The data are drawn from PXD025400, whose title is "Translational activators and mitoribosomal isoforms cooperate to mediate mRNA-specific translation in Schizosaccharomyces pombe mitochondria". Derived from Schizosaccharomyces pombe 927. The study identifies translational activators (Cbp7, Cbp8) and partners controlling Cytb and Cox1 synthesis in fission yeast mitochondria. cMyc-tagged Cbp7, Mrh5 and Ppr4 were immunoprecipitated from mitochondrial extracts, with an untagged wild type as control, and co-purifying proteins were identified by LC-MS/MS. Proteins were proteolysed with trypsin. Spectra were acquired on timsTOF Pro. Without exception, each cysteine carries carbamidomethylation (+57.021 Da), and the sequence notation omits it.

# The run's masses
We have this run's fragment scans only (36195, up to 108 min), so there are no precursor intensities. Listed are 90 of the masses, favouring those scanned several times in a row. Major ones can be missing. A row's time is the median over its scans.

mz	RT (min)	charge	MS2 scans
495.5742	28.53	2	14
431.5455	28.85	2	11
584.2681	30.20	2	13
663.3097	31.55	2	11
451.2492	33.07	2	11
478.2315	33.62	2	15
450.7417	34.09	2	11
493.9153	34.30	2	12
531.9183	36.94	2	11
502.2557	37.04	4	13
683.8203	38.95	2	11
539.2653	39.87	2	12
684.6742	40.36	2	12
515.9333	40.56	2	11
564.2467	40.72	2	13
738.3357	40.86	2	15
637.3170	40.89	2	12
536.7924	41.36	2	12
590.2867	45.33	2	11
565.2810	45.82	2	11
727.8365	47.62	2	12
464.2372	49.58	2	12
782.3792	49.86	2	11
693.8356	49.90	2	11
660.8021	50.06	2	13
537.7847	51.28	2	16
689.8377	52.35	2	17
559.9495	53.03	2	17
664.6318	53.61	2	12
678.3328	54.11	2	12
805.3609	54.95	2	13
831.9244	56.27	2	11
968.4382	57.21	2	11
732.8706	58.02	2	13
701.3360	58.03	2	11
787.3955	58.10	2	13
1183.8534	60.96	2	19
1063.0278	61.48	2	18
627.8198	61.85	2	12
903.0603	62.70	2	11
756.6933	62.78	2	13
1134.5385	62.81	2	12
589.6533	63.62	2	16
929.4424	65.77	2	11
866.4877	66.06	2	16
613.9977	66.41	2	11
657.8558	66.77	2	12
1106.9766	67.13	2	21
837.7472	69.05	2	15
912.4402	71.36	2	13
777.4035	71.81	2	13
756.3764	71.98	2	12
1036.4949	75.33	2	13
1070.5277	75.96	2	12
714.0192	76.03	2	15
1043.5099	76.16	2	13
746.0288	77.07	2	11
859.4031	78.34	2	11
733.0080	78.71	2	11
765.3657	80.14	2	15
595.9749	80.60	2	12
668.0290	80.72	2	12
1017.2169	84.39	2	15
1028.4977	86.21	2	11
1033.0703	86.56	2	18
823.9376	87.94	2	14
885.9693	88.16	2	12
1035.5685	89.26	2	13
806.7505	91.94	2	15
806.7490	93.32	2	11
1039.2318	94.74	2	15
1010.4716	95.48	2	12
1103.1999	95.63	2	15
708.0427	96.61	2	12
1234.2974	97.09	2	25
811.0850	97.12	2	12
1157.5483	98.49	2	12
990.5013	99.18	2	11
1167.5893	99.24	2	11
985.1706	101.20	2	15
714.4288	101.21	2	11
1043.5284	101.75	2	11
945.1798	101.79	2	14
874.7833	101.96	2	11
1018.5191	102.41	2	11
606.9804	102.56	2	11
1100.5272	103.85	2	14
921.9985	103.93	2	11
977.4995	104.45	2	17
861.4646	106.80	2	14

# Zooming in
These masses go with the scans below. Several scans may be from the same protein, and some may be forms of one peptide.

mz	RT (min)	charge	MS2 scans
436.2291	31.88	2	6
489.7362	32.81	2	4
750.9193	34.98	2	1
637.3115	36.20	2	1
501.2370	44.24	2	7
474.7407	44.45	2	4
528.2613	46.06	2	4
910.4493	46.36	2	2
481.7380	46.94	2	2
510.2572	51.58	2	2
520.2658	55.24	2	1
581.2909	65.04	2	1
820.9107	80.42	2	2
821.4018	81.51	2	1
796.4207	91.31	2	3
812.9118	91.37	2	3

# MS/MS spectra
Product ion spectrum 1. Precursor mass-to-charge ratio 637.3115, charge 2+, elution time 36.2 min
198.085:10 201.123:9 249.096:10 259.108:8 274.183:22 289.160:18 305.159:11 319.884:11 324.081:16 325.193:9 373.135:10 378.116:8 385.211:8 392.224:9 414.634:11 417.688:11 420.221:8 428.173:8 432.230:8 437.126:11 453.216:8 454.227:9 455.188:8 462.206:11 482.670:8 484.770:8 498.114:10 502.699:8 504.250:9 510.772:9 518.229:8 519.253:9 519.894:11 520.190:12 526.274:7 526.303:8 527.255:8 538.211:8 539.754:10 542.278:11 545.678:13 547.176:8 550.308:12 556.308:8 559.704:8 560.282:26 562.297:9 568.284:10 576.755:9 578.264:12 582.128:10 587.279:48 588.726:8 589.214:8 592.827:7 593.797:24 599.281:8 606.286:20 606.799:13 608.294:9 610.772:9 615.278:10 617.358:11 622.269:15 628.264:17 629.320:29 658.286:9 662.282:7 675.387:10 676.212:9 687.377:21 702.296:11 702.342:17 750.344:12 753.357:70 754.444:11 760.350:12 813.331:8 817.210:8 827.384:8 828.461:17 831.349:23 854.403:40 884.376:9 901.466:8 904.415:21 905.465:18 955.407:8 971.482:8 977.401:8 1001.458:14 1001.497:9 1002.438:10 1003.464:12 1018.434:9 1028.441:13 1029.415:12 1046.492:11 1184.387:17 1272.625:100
Peptide call: SGKFTFSNETR (90%)
Protein: LETM1 domain-containing protein mdm28, mitochondrial (mdm28, O13920)
Ions assigned:
ion	m/z
y4	519.253
y5	606.286
y6	753.357
y7	854.403
y10 2+	593.797
b4	420.221
b5-NH3	504.250

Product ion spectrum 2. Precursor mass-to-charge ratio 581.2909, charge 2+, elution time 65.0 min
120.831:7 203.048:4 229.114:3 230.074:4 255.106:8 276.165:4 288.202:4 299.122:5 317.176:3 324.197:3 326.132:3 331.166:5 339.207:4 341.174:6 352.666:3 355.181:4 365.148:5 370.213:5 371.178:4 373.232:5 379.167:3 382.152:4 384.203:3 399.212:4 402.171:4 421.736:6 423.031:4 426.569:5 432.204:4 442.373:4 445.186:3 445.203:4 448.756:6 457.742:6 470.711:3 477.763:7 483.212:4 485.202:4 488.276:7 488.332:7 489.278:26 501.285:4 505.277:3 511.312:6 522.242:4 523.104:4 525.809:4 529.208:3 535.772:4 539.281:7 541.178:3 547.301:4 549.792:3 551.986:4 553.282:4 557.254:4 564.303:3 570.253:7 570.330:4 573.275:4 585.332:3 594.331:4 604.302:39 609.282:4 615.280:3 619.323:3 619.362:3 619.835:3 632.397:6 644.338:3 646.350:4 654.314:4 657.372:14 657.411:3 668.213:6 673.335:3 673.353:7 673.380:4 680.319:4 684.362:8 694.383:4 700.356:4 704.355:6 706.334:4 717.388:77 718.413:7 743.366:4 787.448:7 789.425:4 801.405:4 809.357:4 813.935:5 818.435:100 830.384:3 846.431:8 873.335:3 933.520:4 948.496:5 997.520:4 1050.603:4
Peptide call: DDITLDNLSR (90%)
Protein: LETM1 domain-containing protein mdm28, mitochondrial (mdm28, O13920)
Ions assigned:
ion	m/z
y4	489.278
y5	604.302
y6	717.388
y7	818.435
b4	445.186
y6-NH3	700.356
y7-NH3	801.405
y8-NH3 2+	457.742
b3-H2O	326.132

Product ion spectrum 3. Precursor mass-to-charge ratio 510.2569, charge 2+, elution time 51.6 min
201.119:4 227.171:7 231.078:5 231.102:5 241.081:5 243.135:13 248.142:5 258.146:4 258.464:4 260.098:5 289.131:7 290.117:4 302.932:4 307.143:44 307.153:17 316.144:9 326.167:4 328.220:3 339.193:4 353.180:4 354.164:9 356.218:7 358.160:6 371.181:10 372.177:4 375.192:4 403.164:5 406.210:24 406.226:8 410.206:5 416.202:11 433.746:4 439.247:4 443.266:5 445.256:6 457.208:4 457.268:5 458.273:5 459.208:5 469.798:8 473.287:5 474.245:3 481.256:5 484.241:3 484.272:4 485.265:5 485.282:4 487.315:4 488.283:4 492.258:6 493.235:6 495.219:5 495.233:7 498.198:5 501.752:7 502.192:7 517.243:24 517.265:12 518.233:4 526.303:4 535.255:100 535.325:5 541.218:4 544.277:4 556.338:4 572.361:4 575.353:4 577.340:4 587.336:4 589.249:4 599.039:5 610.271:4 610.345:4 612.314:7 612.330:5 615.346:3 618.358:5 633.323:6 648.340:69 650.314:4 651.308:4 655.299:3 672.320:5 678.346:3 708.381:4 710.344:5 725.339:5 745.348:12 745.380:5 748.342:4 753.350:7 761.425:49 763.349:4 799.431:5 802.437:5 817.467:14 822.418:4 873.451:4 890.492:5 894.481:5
Peptide call: EELIEVCK (99%)
Protein: LETM1 domain-containing protein mdm28, mitochondrial (mdm28, O13920)
Ions assigned:
ion	m/z
y2	307.143
y3	406.210
y4	535.255
y5	648.340
y6	761.425
b3	372.177
b4	485.265
y2-H2O	289.131
y2-NH3	290.117
y4-H2O	517.243
y4-NH3	518.233
y7-NH3	873.451
b2-H2O	241.081
b3-H2O	354.164
a2	231.102
a4	457.268
parent-NH3 2+	501.752
internal EL	243.135
internal ELI	356.218

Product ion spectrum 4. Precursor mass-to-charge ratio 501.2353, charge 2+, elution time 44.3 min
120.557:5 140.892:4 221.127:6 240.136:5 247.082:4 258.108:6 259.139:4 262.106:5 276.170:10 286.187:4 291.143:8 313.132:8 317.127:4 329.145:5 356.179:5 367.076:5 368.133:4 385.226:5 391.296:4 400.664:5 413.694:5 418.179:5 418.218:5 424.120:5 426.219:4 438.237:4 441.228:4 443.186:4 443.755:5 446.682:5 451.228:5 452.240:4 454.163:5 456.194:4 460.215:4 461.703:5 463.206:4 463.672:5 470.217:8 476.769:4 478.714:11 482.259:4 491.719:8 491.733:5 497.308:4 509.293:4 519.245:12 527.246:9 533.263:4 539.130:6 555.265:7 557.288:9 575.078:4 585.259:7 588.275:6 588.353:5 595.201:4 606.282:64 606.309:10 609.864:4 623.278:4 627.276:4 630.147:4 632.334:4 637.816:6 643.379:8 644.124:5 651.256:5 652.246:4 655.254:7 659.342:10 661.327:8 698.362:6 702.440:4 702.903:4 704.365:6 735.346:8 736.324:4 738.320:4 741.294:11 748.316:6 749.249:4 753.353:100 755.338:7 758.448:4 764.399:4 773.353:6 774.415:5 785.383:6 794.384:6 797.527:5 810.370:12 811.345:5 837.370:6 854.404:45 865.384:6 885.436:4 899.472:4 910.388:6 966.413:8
Compared with scan 1, the neutral mass is about 272.15 Da lighter. The peaks in common include that scan's y4, y5, y6 and y7.
Peptide call: FTFSNETR (99%)
Protein: LETM1 domain-containing protein mdm28, mitochondrial (mdm28, O13920)
Ions assigned:
ion	m/z
y2	276.170
y4	519.245
y5	606.282
y6	753.353
y7	854.404
y2-NH3	259.139
y5-H2O	588.275
y6-H2O	735.346
y6-NH3	736.324
y7-NH3	837.370
a2	221.127

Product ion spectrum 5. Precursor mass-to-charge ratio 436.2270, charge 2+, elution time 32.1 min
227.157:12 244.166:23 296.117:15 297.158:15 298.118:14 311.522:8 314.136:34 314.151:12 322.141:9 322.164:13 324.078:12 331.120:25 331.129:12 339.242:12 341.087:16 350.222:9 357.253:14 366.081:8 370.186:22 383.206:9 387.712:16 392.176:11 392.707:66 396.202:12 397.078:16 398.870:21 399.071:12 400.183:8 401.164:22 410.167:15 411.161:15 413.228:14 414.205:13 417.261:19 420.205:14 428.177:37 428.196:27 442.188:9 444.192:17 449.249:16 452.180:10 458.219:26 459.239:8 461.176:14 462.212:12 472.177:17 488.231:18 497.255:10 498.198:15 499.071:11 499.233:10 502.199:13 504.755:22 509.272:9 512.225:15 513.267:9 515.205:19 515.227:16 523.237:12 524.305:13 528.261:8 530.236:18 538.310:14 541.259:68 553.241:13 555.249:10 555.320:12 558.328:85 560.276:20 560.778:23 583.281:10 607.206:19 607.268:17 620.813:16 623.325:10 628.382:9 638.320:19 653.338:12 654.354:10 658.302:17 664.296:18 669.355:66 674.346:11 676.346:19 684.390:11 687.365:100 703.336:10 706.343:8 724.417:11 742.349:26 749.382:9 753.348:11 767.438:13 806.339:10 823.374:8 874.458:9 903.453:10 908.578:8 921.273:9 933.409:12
Peptide call: SPESNIPK (99%)
Protein: LETM1 domain-containing protein mdm28, mitochondrial (mdm28, O13920)
Ions assigned:
ion	m/z
y2	244.166
y3	357.253
y5	558.328
y6	687.365
y7 2+	392.707
b3	314.136
b4	401.164
b5	515.205
y3-H2O	339.242
y6-H2O	669.355
internal PESN	428.177
internal PESNI	541.259

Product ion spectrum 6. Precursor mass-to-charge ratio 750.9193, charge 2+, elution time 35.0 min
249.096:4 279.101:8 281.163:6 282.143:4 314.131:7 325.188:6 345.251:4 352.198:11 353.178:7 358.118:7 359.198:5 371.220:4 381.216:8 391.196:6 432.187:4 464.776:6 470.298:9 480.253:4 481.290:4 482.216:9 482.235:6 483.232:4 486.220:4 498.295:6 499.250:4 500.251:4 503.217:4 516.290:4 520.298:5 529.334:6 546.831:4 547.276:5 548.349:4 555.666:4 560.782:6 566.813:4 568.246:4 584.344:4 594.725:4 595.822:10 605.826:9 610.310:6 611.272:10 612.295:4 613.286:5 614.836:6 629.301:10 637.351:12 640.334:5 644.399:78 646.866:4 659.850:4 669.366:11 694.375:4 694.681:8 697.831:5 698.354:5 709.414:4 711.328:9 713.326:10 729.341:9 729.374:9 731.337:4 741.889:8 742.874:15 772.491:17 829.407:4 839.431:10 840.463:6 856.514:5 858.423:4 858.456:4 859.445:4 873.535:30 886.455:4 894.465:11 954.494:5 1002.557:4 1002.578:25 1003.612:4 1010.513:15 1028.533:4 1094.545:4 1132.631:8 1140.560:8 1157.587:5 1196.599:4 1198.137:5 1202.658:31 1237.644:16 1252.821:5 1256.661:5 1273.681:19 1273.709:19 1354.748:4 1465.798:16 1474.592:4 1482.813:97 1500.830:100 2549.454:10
Peptide call: QVAAEETKPTTVVK (99%)
Protein: LETM1 domain-containing protein mdm28, mitochondrial (mdm28, O13920)
Ions assigned:
ion	m/z
y3	345.251
y6	644.399
y7	772.491
y8	873.535
y9	1002.578
y11	1202.658
y12	1273.709
y12 2+	637.351
b5	499.250
b7	729.341
b9	954.494
b13	1354.748
y5-H2O	529.334
y8-NH3	856.514
y12-NH3	1256.661
b3-H2O	281.163
b3-NH3	282.143
b4-H2O	352.198
b4-NH3	353.178
b5-NH3	482.216
b6-NH3	611.272
b7-H2O	711.328
b8-H2O	839.431
b12-H2O	1237.644
parent	1500.830
internal PTTVV	498.295

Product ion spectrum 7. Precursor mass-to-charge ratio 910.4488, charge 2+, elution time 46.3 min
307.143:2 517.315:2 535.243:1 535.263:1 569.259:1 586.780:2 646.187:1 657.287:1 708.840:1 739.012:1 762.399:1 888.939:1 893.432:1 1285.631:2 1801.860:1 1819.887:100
Relative to scan 3, the neutral mass is about 800.38 Da heavier. Recurring here: that scan's y2 and y4. Moved by the same mass: that scan's b4 to 1285.631 (b12 here).
Peptide call: TSGQSPSREELIEVCK (60%)
Protein: LETM1 domain-containing protein mdm28, mitochondrial (mdm28, O13920), if the peptide is right
Ions assigned:
ion	m/z
y2	307.143
y4	535.263
b11 2+	586.780
b12	1285.631
parent	1819.887

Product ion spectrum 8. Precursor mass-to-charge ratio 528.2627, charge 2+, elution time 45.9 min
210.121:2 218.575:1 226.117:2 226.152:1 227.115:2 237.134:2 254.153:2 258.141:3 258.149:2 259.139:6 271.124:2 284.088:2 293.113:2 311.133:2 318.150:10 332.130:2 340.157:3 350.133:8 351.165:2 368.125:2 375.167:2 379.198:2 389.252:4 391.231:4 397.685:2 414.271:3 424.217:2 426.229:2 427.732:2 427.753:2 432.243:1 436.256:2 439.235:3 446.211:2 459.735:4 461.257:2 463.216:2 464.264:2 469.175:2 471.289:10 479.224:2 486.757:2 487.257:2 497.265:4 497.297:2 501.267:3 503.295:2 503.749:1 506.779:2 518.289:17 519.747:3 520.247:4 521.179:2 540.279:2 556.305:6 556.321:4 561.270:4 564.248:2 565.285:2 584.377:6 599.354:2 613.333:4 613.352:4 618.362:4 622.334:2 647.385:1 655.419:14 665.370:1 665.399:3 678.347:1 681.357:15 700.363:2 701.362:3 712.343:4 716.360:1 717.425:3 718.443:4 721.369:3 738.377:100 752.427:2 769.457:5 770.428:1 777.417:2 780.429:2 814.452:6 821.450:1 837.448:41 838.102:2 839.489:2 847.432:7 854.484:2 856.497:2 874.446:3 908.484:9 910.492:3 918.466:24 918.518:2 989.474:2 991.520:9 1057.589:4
Peptide call: M[+15.9949]AVGYELTR (99%)
Protein: LETM1 domain-containing protein mdm28, mitochondrial (mdm28, O13920)
Ions assigned:
ion	m/z
y3	389.252
y4	518.289
y5	681.357
y6	738.377
y7	837.448
y8	908.484
b3	318.150
b4	375.167
y2-NH3	259.139
y4-NH3	501.267
b7-CH4SO	716.360
parent-NH3 2+	519.747
internal YE	293.113
internal GYE	350.133
internal GYEL	463.216

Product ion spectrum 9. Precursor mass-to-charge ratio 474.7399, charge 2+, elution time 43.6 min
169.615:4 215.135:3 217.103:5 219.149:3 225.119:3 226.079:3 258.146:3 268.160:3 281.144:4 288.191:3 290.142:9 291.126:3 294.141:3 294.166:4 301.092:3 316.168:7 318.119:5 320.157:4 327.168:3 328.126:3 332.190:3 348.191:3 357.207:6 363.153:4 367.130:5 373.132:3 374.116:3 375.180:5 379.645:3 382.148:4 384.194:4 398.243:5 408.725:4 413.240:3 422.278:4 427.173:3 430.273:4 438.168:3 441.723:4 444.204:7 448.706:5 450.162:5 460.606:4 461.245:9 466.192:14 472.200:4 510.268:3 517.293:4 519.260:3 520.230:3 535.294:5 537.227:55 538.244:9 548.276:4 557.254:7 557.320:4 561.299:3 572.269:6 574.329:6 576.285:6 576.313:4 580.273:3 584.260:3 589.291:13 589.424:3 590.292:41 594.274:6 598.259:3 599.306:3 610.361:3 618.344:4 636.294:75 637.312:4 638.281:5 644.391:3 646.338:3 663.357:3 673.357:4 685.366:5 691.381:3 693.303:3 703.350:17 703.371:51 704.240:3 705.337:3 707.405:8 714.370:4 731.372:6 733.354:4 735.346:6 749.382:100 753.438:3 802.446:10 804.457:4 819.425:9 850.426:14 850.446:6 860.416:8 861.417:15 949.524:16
Peptide call: AQLVAMCR (75%)
Protein: LETM1 domain-containing protein mdm28, mitochondrial (mdm28, O13920), if the peptide is right
Ions assigned:
ion	m/z
y3	466.192
y4	537.227
y5	636.294
y6	749.382
y2-NH3	318.119
y7-NH3	860.416

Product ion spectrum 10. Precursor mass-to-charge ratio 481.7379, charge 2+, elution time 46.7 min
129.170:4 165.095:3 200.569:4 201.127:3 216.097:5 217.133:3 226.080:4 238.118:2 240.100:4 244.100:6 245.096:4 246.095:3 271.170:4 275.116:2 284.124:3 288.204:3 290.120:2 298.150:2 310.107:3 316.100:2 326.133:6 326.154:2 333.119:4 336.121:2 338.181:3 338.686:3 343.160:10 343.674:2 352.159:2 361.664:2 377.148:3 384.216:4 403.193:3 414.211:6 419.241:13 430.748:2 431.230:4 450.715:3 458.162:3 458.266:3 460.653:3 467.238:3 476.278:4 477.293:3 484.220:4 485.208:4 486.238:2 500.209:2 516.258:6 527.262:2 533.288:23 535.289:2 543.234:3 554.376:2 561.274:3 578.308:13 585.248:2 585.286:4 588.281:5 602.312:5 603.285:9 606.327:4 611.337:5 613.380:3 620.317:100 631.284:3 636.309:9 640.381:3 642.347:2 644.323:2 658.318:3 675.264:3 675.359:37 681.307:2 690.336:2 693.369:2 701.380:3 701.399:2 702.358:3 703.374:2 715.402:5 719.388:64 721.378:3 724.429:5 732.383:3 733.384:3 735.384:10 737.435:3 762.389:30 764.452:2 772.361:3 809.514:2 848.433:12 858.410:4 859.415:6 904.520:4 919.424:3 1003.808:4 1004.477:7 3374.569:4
Peptide call: NEVSNMLR (99%)
Protein: LETM1 domain-containing protein mdm28, mitochondrial (mdm28, O13920)
Ions assigned:
ion	m/z
y2	288.204
y3	419.241
y4	533.288
y5	620.317
y6	719.388
y7	848.433
b3	343.160
b6	675.264
y4-NH3	516.258
y5-H2O	602.312
y5-NH3	603.285
y6-H2O	701.380
y6-NH3	702.358
b2-H2O	226.080
b3-NH3	326.133
a2	216.097

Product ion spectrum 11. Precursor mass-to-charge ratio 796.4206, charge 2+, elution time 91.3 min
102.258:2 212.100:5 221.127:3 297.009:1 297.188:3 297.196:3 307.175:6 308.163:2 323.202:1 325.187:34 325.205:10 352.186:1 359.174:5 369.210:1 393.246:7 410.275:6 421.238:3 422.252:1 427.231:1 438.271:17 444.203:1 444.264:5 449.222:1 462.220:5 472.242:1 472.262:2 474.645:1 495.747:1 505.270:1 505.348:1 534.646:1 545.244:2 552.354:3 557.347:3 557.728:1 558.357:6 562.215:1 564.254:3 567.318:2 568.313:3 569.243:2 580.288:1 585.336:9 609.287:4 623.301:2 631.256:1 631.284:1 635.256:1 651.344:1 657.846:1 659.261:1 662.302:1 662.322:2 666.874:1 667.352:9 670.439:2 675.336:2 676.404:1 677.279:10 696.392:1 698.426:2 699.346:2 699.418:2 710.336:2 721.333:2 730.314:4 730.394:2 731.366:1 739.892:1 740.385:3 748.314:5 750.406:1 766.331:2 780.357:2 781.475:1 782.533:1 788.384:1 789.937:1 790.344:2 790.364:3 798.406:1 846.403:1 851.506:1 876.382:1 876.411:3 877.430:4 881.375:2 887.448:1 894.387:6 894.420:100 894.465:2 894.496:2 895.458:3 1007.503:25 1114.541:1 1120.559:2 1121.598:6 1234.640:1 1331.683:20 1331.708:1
Peptide call: LFPNLLPSTFEDAK (99%)
Protein: LETM1 domain-containing protein mdm28, mitochondrial (mdm28, O13920)
Ions assigned:
ion	m/z
y4	462.220
y5	609.287
y6	710.336
y8	894.420
y9	1007.503
y11	1234.640
y12	1331.683
b4	472.262
b5	585.336
b6	698.426
y4-H2O	444.203
y8-H2O	876.411
y9-NH3 2+	495.747
y13-NH3 2+	731.366
b5-NH3	568.313
a4	444.264
a5	557.347
internal PNL	325.187
internal FPN	359.174
internal PNLL	438.271
internal PSTFED	677.279

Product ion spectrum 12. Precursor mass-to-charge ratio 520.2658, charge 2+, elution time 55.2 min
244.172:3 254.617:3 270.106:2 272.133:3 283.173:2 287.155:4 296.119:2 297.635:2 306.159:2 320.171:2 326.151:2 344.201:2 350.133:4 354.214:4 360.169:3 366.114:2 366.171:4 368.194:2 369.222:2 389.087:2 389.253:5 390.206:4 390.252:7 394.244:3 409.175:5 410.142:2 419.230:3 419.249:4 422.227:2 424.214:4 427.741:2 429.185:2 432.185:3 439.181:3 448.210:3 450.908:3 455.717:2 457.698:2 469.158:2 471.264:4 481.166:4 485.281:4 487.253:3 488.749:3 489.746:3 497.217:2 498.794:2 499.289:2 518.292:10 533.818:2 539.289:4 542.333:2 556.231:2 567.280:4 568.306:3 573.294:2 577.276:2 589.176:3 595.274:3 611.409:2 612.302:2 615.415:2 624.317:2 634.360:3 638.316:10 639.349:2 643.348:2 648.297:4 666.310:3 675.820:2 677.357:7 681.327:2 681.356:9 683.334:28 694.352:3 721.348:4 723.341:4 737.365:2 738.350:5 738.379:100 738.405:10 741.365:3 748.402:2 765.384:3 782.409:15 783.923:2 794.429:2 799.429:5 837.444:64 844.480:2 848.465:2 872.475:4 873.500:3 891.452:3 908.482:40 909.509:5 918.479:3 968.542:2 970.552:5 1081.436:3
Against scan 8, the neutral mass is about 15.99 Da lighter. Shared peaks include scan 8's y3, y4, y5, y6, y7 and y8.
Peptide call: MAVGYELTR (99%)
Protein: LETM1 domain-containing protein mdm28, mitochondrial (mdm28, O13920)
Ions assigned:
ion	m/z
y3	389.253
y4	518.292
y5	681.356
y6	738.379
y7	837.444
y7 2+	419.230
y8	908.482
y6-NH3	721.348
y8-NH3	891.452
internal GYE	350.133

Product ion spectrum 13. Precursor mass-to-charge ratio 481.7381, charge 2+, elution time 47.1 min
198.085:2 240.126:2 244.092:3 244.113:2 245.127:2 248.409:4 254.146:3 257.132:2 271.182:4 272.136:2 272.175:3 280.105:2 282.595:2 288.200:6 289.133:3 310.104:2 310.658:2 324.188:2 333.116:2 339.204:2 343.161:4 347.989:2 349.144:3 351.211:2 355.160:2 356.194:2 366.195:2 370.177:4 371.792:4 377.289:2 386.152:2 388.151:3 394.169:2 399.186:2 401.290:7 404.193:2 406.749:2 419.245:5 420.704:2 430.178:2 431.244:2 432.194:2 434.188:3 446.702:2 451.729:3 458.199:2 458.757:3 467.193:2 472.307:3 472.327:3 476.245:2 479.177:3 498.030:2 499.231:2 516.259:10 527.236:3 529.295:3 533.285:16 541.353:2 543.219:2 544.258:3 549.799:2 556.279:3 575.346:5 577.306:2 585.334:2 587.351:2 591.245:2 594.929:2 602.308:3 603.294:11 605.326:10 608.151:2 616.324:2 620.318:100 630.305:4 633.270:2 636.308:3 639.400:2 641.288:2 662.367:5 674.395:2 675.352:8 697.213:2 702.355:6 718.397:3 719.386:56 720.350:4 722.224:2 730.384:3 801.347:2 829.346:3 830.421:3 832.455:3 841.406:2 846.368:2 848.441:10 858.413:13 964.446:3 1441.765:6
The same precursor as scan 10 and at about the same time. The peaks in common include that scan's b3, y2, y3, y4, y5, y6 and y7.
Peptide call: NEVSNMLR (99%)
Protein: LETM1 domain-containing protein mdm28, mitochondrial (mdm28, O13920)
Ions assigned:
ion	m/z
y2	288.200
y3	419.245
y4	533.285
y5	620.318
y5 2+	310.658
y6	719.386
y7	848.441
b2	244.092
b3	343.161
y4-NH3	516.259
y5-H2O	602.308
y5-NH3	603.294
y6-NH3	702.355
y7-H2O	830.421
internal VSNM	432.194

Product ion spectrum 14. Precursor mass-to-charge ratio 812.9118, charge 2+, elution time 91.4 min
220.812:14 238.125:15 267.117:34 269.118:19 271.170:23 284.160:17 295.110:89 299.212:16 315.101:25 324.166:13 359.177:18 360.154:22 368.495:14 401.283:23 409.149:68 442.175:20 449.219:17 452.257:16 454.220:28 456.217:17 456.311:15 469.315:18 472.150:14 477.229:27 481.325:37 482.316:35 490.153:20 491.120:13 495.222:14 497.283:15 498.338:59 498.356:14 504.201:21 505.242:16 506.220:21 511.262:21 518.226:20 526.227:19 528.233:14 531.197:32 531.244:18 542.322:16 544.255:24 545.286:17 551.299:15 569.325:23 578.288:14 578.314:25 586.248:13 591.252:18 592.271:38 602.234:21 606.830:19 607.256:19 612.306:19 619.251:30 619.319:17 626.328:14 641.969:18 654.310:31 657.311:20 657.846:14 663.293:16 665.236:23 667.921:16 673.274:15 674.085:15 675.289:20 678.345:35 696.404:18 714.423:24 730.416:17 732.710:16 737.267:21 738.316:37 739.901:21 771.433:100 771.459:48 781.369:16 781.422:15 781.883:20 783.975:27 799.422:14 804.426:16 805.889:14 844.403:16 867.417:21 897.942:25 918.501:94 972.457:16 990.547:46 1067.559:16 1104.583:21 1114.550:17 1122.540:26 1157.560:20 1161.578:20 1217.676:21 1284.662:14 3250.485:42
Peptide call: YMNLNAFGTDPLLR (99%)
Protein: LETM1 domain-containing protein mdm28, mitochondrial (mdm28, O13920)
Ions assigned:
ion	m/z
y3	401.283
y4	498.338
y7	771.433
y8	918.501
b2	295.110
b3	409.149
y6-H2O	696.404
b5-NH3	619.251
a2	267.117

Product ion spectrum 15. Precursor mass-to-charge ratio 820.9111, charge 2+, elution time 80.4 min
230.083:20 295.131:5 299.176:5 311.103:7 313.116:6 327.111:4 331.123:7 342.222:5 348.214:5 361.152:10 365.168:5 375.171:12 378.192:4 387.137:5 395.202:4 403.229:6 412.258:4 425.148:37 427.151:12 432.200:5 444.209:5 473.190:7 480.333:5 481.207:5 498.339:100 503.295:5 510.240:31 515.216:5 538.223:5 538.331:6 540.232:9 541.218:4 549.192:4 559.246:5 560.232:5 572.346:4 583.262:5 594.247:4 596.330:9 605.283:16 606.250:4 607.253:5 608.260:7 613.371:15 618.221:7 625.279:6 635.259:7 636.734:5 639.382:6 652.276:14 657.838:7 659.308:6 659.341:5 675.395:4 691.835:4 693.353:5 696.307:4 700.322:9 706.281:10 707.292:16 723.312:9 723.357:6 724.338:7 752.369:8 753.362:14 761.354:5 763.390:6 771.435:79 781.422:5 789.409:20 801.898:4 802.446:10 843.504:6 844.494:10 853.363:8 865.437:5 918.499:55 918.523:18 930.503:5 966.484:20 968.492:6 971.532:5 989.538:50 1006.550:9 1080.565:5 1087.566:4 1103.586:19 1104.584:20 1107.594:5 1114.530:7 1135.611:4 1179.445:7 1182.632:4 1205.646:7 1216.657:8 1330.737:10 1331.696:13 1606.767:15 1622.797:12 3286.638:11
Compared with scan 14, the neutral mass is about 16.00 Da heavier. Recurring here: that scan's y4, y7 and y8. Moved by the same mass: scan 14's b2 to 311.103, b3 to 425.148.
Peptide call: YM[+15.9949]NLNAFGTDPLLR (99%)
Protein: LETM1 domain-containing protein mdm28, mitochondrial (mdm28, O13920)
Ions assigned:
ion	m/z
y4	498.339
y5	613.371
y7	771.435
y8	918.499
y9	989.538
y10	1103.586
y11	1216.657
b2	311.103
b3	425.148
b4	538.223
b5	652.276
b6	723.312
y4-H2O	480.333
y5-NH3	596.330
y9-H2O	971.532
b3-CH4SO	361.152
b5-NH3	635.259
b6-NH3	706.281
b7-NH3	853.363
a4	510.240
internal M[+15.9949]NL	375.171
y10 M+1	1104.584

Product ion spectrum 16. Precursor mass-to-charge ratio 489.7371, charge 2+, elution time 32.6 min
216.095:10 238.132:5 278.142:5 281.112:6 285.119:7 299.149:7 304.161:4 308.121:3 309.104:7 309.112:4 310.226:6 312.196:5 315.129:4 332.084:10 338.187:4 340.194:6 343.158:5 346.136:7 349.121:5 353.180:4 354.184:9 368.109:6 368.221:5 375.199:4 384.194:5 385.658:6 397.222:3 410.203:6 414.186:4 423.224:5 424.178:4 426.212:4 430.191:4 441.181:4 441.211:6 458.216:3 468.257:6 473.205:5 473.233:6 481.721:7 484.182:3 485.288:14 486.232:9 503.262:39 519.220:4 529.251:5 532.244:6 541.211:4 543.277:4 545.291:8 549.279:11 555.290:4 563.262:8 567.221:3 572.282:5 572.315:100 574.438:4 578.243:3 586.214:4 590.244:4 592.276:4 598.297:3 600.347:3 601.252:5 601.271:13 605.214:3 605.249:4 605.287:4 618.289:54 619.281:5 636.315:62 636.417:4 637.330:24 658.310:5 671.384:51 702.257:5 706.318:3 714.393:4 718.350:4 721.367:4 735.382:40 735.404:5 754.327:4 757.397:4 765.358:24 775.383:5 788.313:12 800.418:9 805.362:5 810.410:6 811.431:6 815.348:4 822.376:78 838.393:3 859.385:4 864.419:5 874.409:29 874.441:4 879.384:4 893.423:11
Relative to scan 13, this peptide measures about 16.00 Da heavier. Shared peaks include that scan's b3. Moved by the same mass: that scan's y4 to 549.279, y5 to 636.315, y6 to 735.382.
Peptide call: NEVSNM[+15.9949]LR (90%)
Protein: LETM1 domain-containing protein mdm28, mitochondrial (mdm28, O13920)
Ions assigned:
ion	m/z
y4	549.279
y5	636.315
y6	735.382
y7	864.419
b3	343.158
b4	430.191
y5-CH4SO	572.315
y5-NH3	619.281
y6-CH4SO	671.384
y6-NH3	718.350
y7-CH4SO	800.418
a2	216.095

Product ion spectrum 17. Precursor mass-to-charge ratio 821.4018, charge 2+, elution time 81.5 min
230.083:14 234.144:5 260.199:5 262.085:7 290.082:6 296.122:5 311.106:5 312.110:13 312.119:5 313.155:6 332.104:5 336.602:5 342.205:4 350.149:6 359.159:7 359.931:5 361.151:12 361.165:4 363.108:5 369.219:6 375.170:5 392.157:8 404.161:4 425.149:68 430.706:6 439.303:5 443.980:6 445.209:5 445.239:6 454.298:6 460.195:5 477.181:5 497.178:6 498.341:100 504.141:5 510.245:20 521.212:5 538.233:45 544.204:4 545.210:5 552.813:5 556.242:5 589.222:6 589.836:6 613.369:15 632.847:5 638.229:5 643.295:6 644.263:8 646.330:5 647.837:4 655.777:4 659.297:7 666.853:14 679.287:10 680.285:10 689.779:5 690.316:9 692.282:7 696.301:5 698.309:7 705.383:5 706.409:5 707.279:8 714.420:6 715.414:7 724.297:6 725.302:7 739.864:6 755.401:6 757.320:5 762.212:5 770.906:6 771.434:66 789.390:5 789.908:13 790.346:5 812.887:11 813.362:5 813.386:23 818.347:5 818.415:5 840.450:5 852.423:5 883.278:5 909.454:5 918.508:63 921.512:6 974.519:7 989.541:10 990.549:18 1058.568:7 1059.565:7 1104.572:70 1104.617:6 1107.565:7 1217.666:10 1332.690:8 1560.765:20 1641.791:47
Relative to scan 15, this peptide measures about 0.98 Da heavier. The peaks in common include scan 15's b2, b3, b4, y4, y5, y7, y8 and y9. Moved by the same mass: scan 15's b6 to 724.297, y10 to 1104.572, y11 to 1217.666.
Peptide call: YM[+15.9949]NLN[+0.9840]AFGTDPLLR (99%)
Protein: LETM1 domain-containing protein mdm28, mitochondrial (mdm28, O13920)
Ions assigned:
ion	m/z
y4	498.341
y5	613.369
y6	714.420
y7	771.434
y8	918.508
y9	989.541
y10	1104.572
y11	1217.666
y13 2+	739.864
b2	311.106
b3	425.149
b4	538.233
b6	724.297
b3-CH4SO	361.151
b4-NH3	521.212
b6-NH3	707.279
a6	696.301
parent-NH3 2+	812.887
parent	1641.791
internal M[+15.9949]N	262.085
internal M[+15.9949]NL	375.170

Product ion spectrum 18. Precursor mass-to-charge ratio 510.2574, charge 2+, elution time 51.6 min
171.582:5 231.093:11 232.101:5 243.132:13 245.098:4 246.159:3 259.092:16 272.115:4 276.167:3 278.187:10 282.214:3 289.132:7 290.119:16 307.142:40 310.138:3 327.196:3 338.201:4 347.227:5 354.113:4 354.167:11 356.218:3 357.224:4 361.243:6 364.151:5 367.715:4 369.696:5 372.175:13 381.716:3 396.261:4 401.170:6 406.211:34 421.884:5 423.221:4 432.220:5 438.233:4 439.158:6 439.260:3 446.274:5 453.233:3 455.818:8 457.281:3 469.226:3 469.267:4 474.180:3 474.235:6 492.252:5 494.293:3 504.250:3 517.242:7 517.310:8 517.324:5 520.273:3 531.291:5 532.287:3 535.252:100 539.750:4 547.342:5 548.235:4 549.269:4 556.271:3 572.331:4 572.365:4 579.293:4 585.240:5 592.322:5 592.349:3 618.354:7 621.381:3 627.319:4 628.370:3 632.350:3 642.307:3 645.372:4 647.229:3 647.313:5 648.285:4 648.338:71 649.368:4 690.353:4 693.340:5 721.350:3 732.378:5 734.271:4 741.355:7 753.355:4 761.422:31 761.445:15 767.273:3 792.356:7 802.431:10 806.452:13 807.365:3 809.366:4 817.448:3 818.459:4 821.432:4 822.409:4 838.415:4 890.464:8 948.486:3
Same precursor as scan 3 and at about the same time. Recurring here: scan 3's b3, y2, y3, y4, y5 and y6.
Peptide call: EELIEVCK (99%)
Protein: LETM1 domain-containing protein mdm28, mitochondrial (mdm28, O13920)
Ions assigned:
ion	m/z
y2	307.142
y3	406.211
y4	535.252
y5	648.338
y6	761.422
y7	890.464
b2	259.092
b3	372.175
y2-H2O	289.132
y2-NH3	290.119
y4-H2O	517.242
b3-H2O	354.167
internal EL	243.132
internal ELI	356.218

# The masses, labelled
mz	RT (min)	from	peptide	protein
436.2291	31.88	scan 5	SPESNIPK	mdm28
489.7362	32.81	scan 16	NEVSNM[+15.9949]LR	mdm28
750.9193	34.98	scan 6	QVAAEETKPTTVVK	mdm28
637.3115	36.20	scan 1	SGKFTFSNETR	mdm28
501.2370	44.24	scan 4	FTFSNETR	mdm28
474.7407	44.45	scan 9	AQLVAMCR (uncertain)	mdm28, if the peptide is right
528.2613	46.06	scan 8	M[+15.9949]AVGYELTR	mdm28
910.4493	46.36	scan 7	TSGQSPSREELIEVCK (uncertain)	mdm28, if the peptide is right
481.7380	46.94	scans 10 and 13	NEVSNMLR	mdm28
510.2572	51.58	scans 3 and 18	EELIEVCK	mdm28
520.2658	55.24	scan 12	MAVGYELTR	mdm28
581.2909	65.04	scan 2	DDITLDNLSR	mdm28
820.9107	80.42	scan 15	YM[+15.9949]NLNAFGTDPLLR	mdm28
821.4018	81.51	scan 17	YM[+15.9949]NLN[+0.9840]AFGTDPLLR	mdm28
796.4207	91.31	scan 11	LFPNLLPSTFEDAK	mdm28
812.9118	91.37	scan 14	YMNLNAFGTDPLLR	mdm28

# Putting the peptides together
- Scans 1, 2, 3, 4, 5, 6, 8, 10, 11, 12, 13, 14, 15, 16, 17 and 18: 10 peptides of LETM1 domain-containing protein mdm28, mitochondrial (mdm28, O13920). These scans cover residues 89-102, 138-146, 184-197, 211-218, 223-233, 255-262, 266-275, 284-297 and 462-469 of its 473 residues. Scans 7 and 9 may belong here too.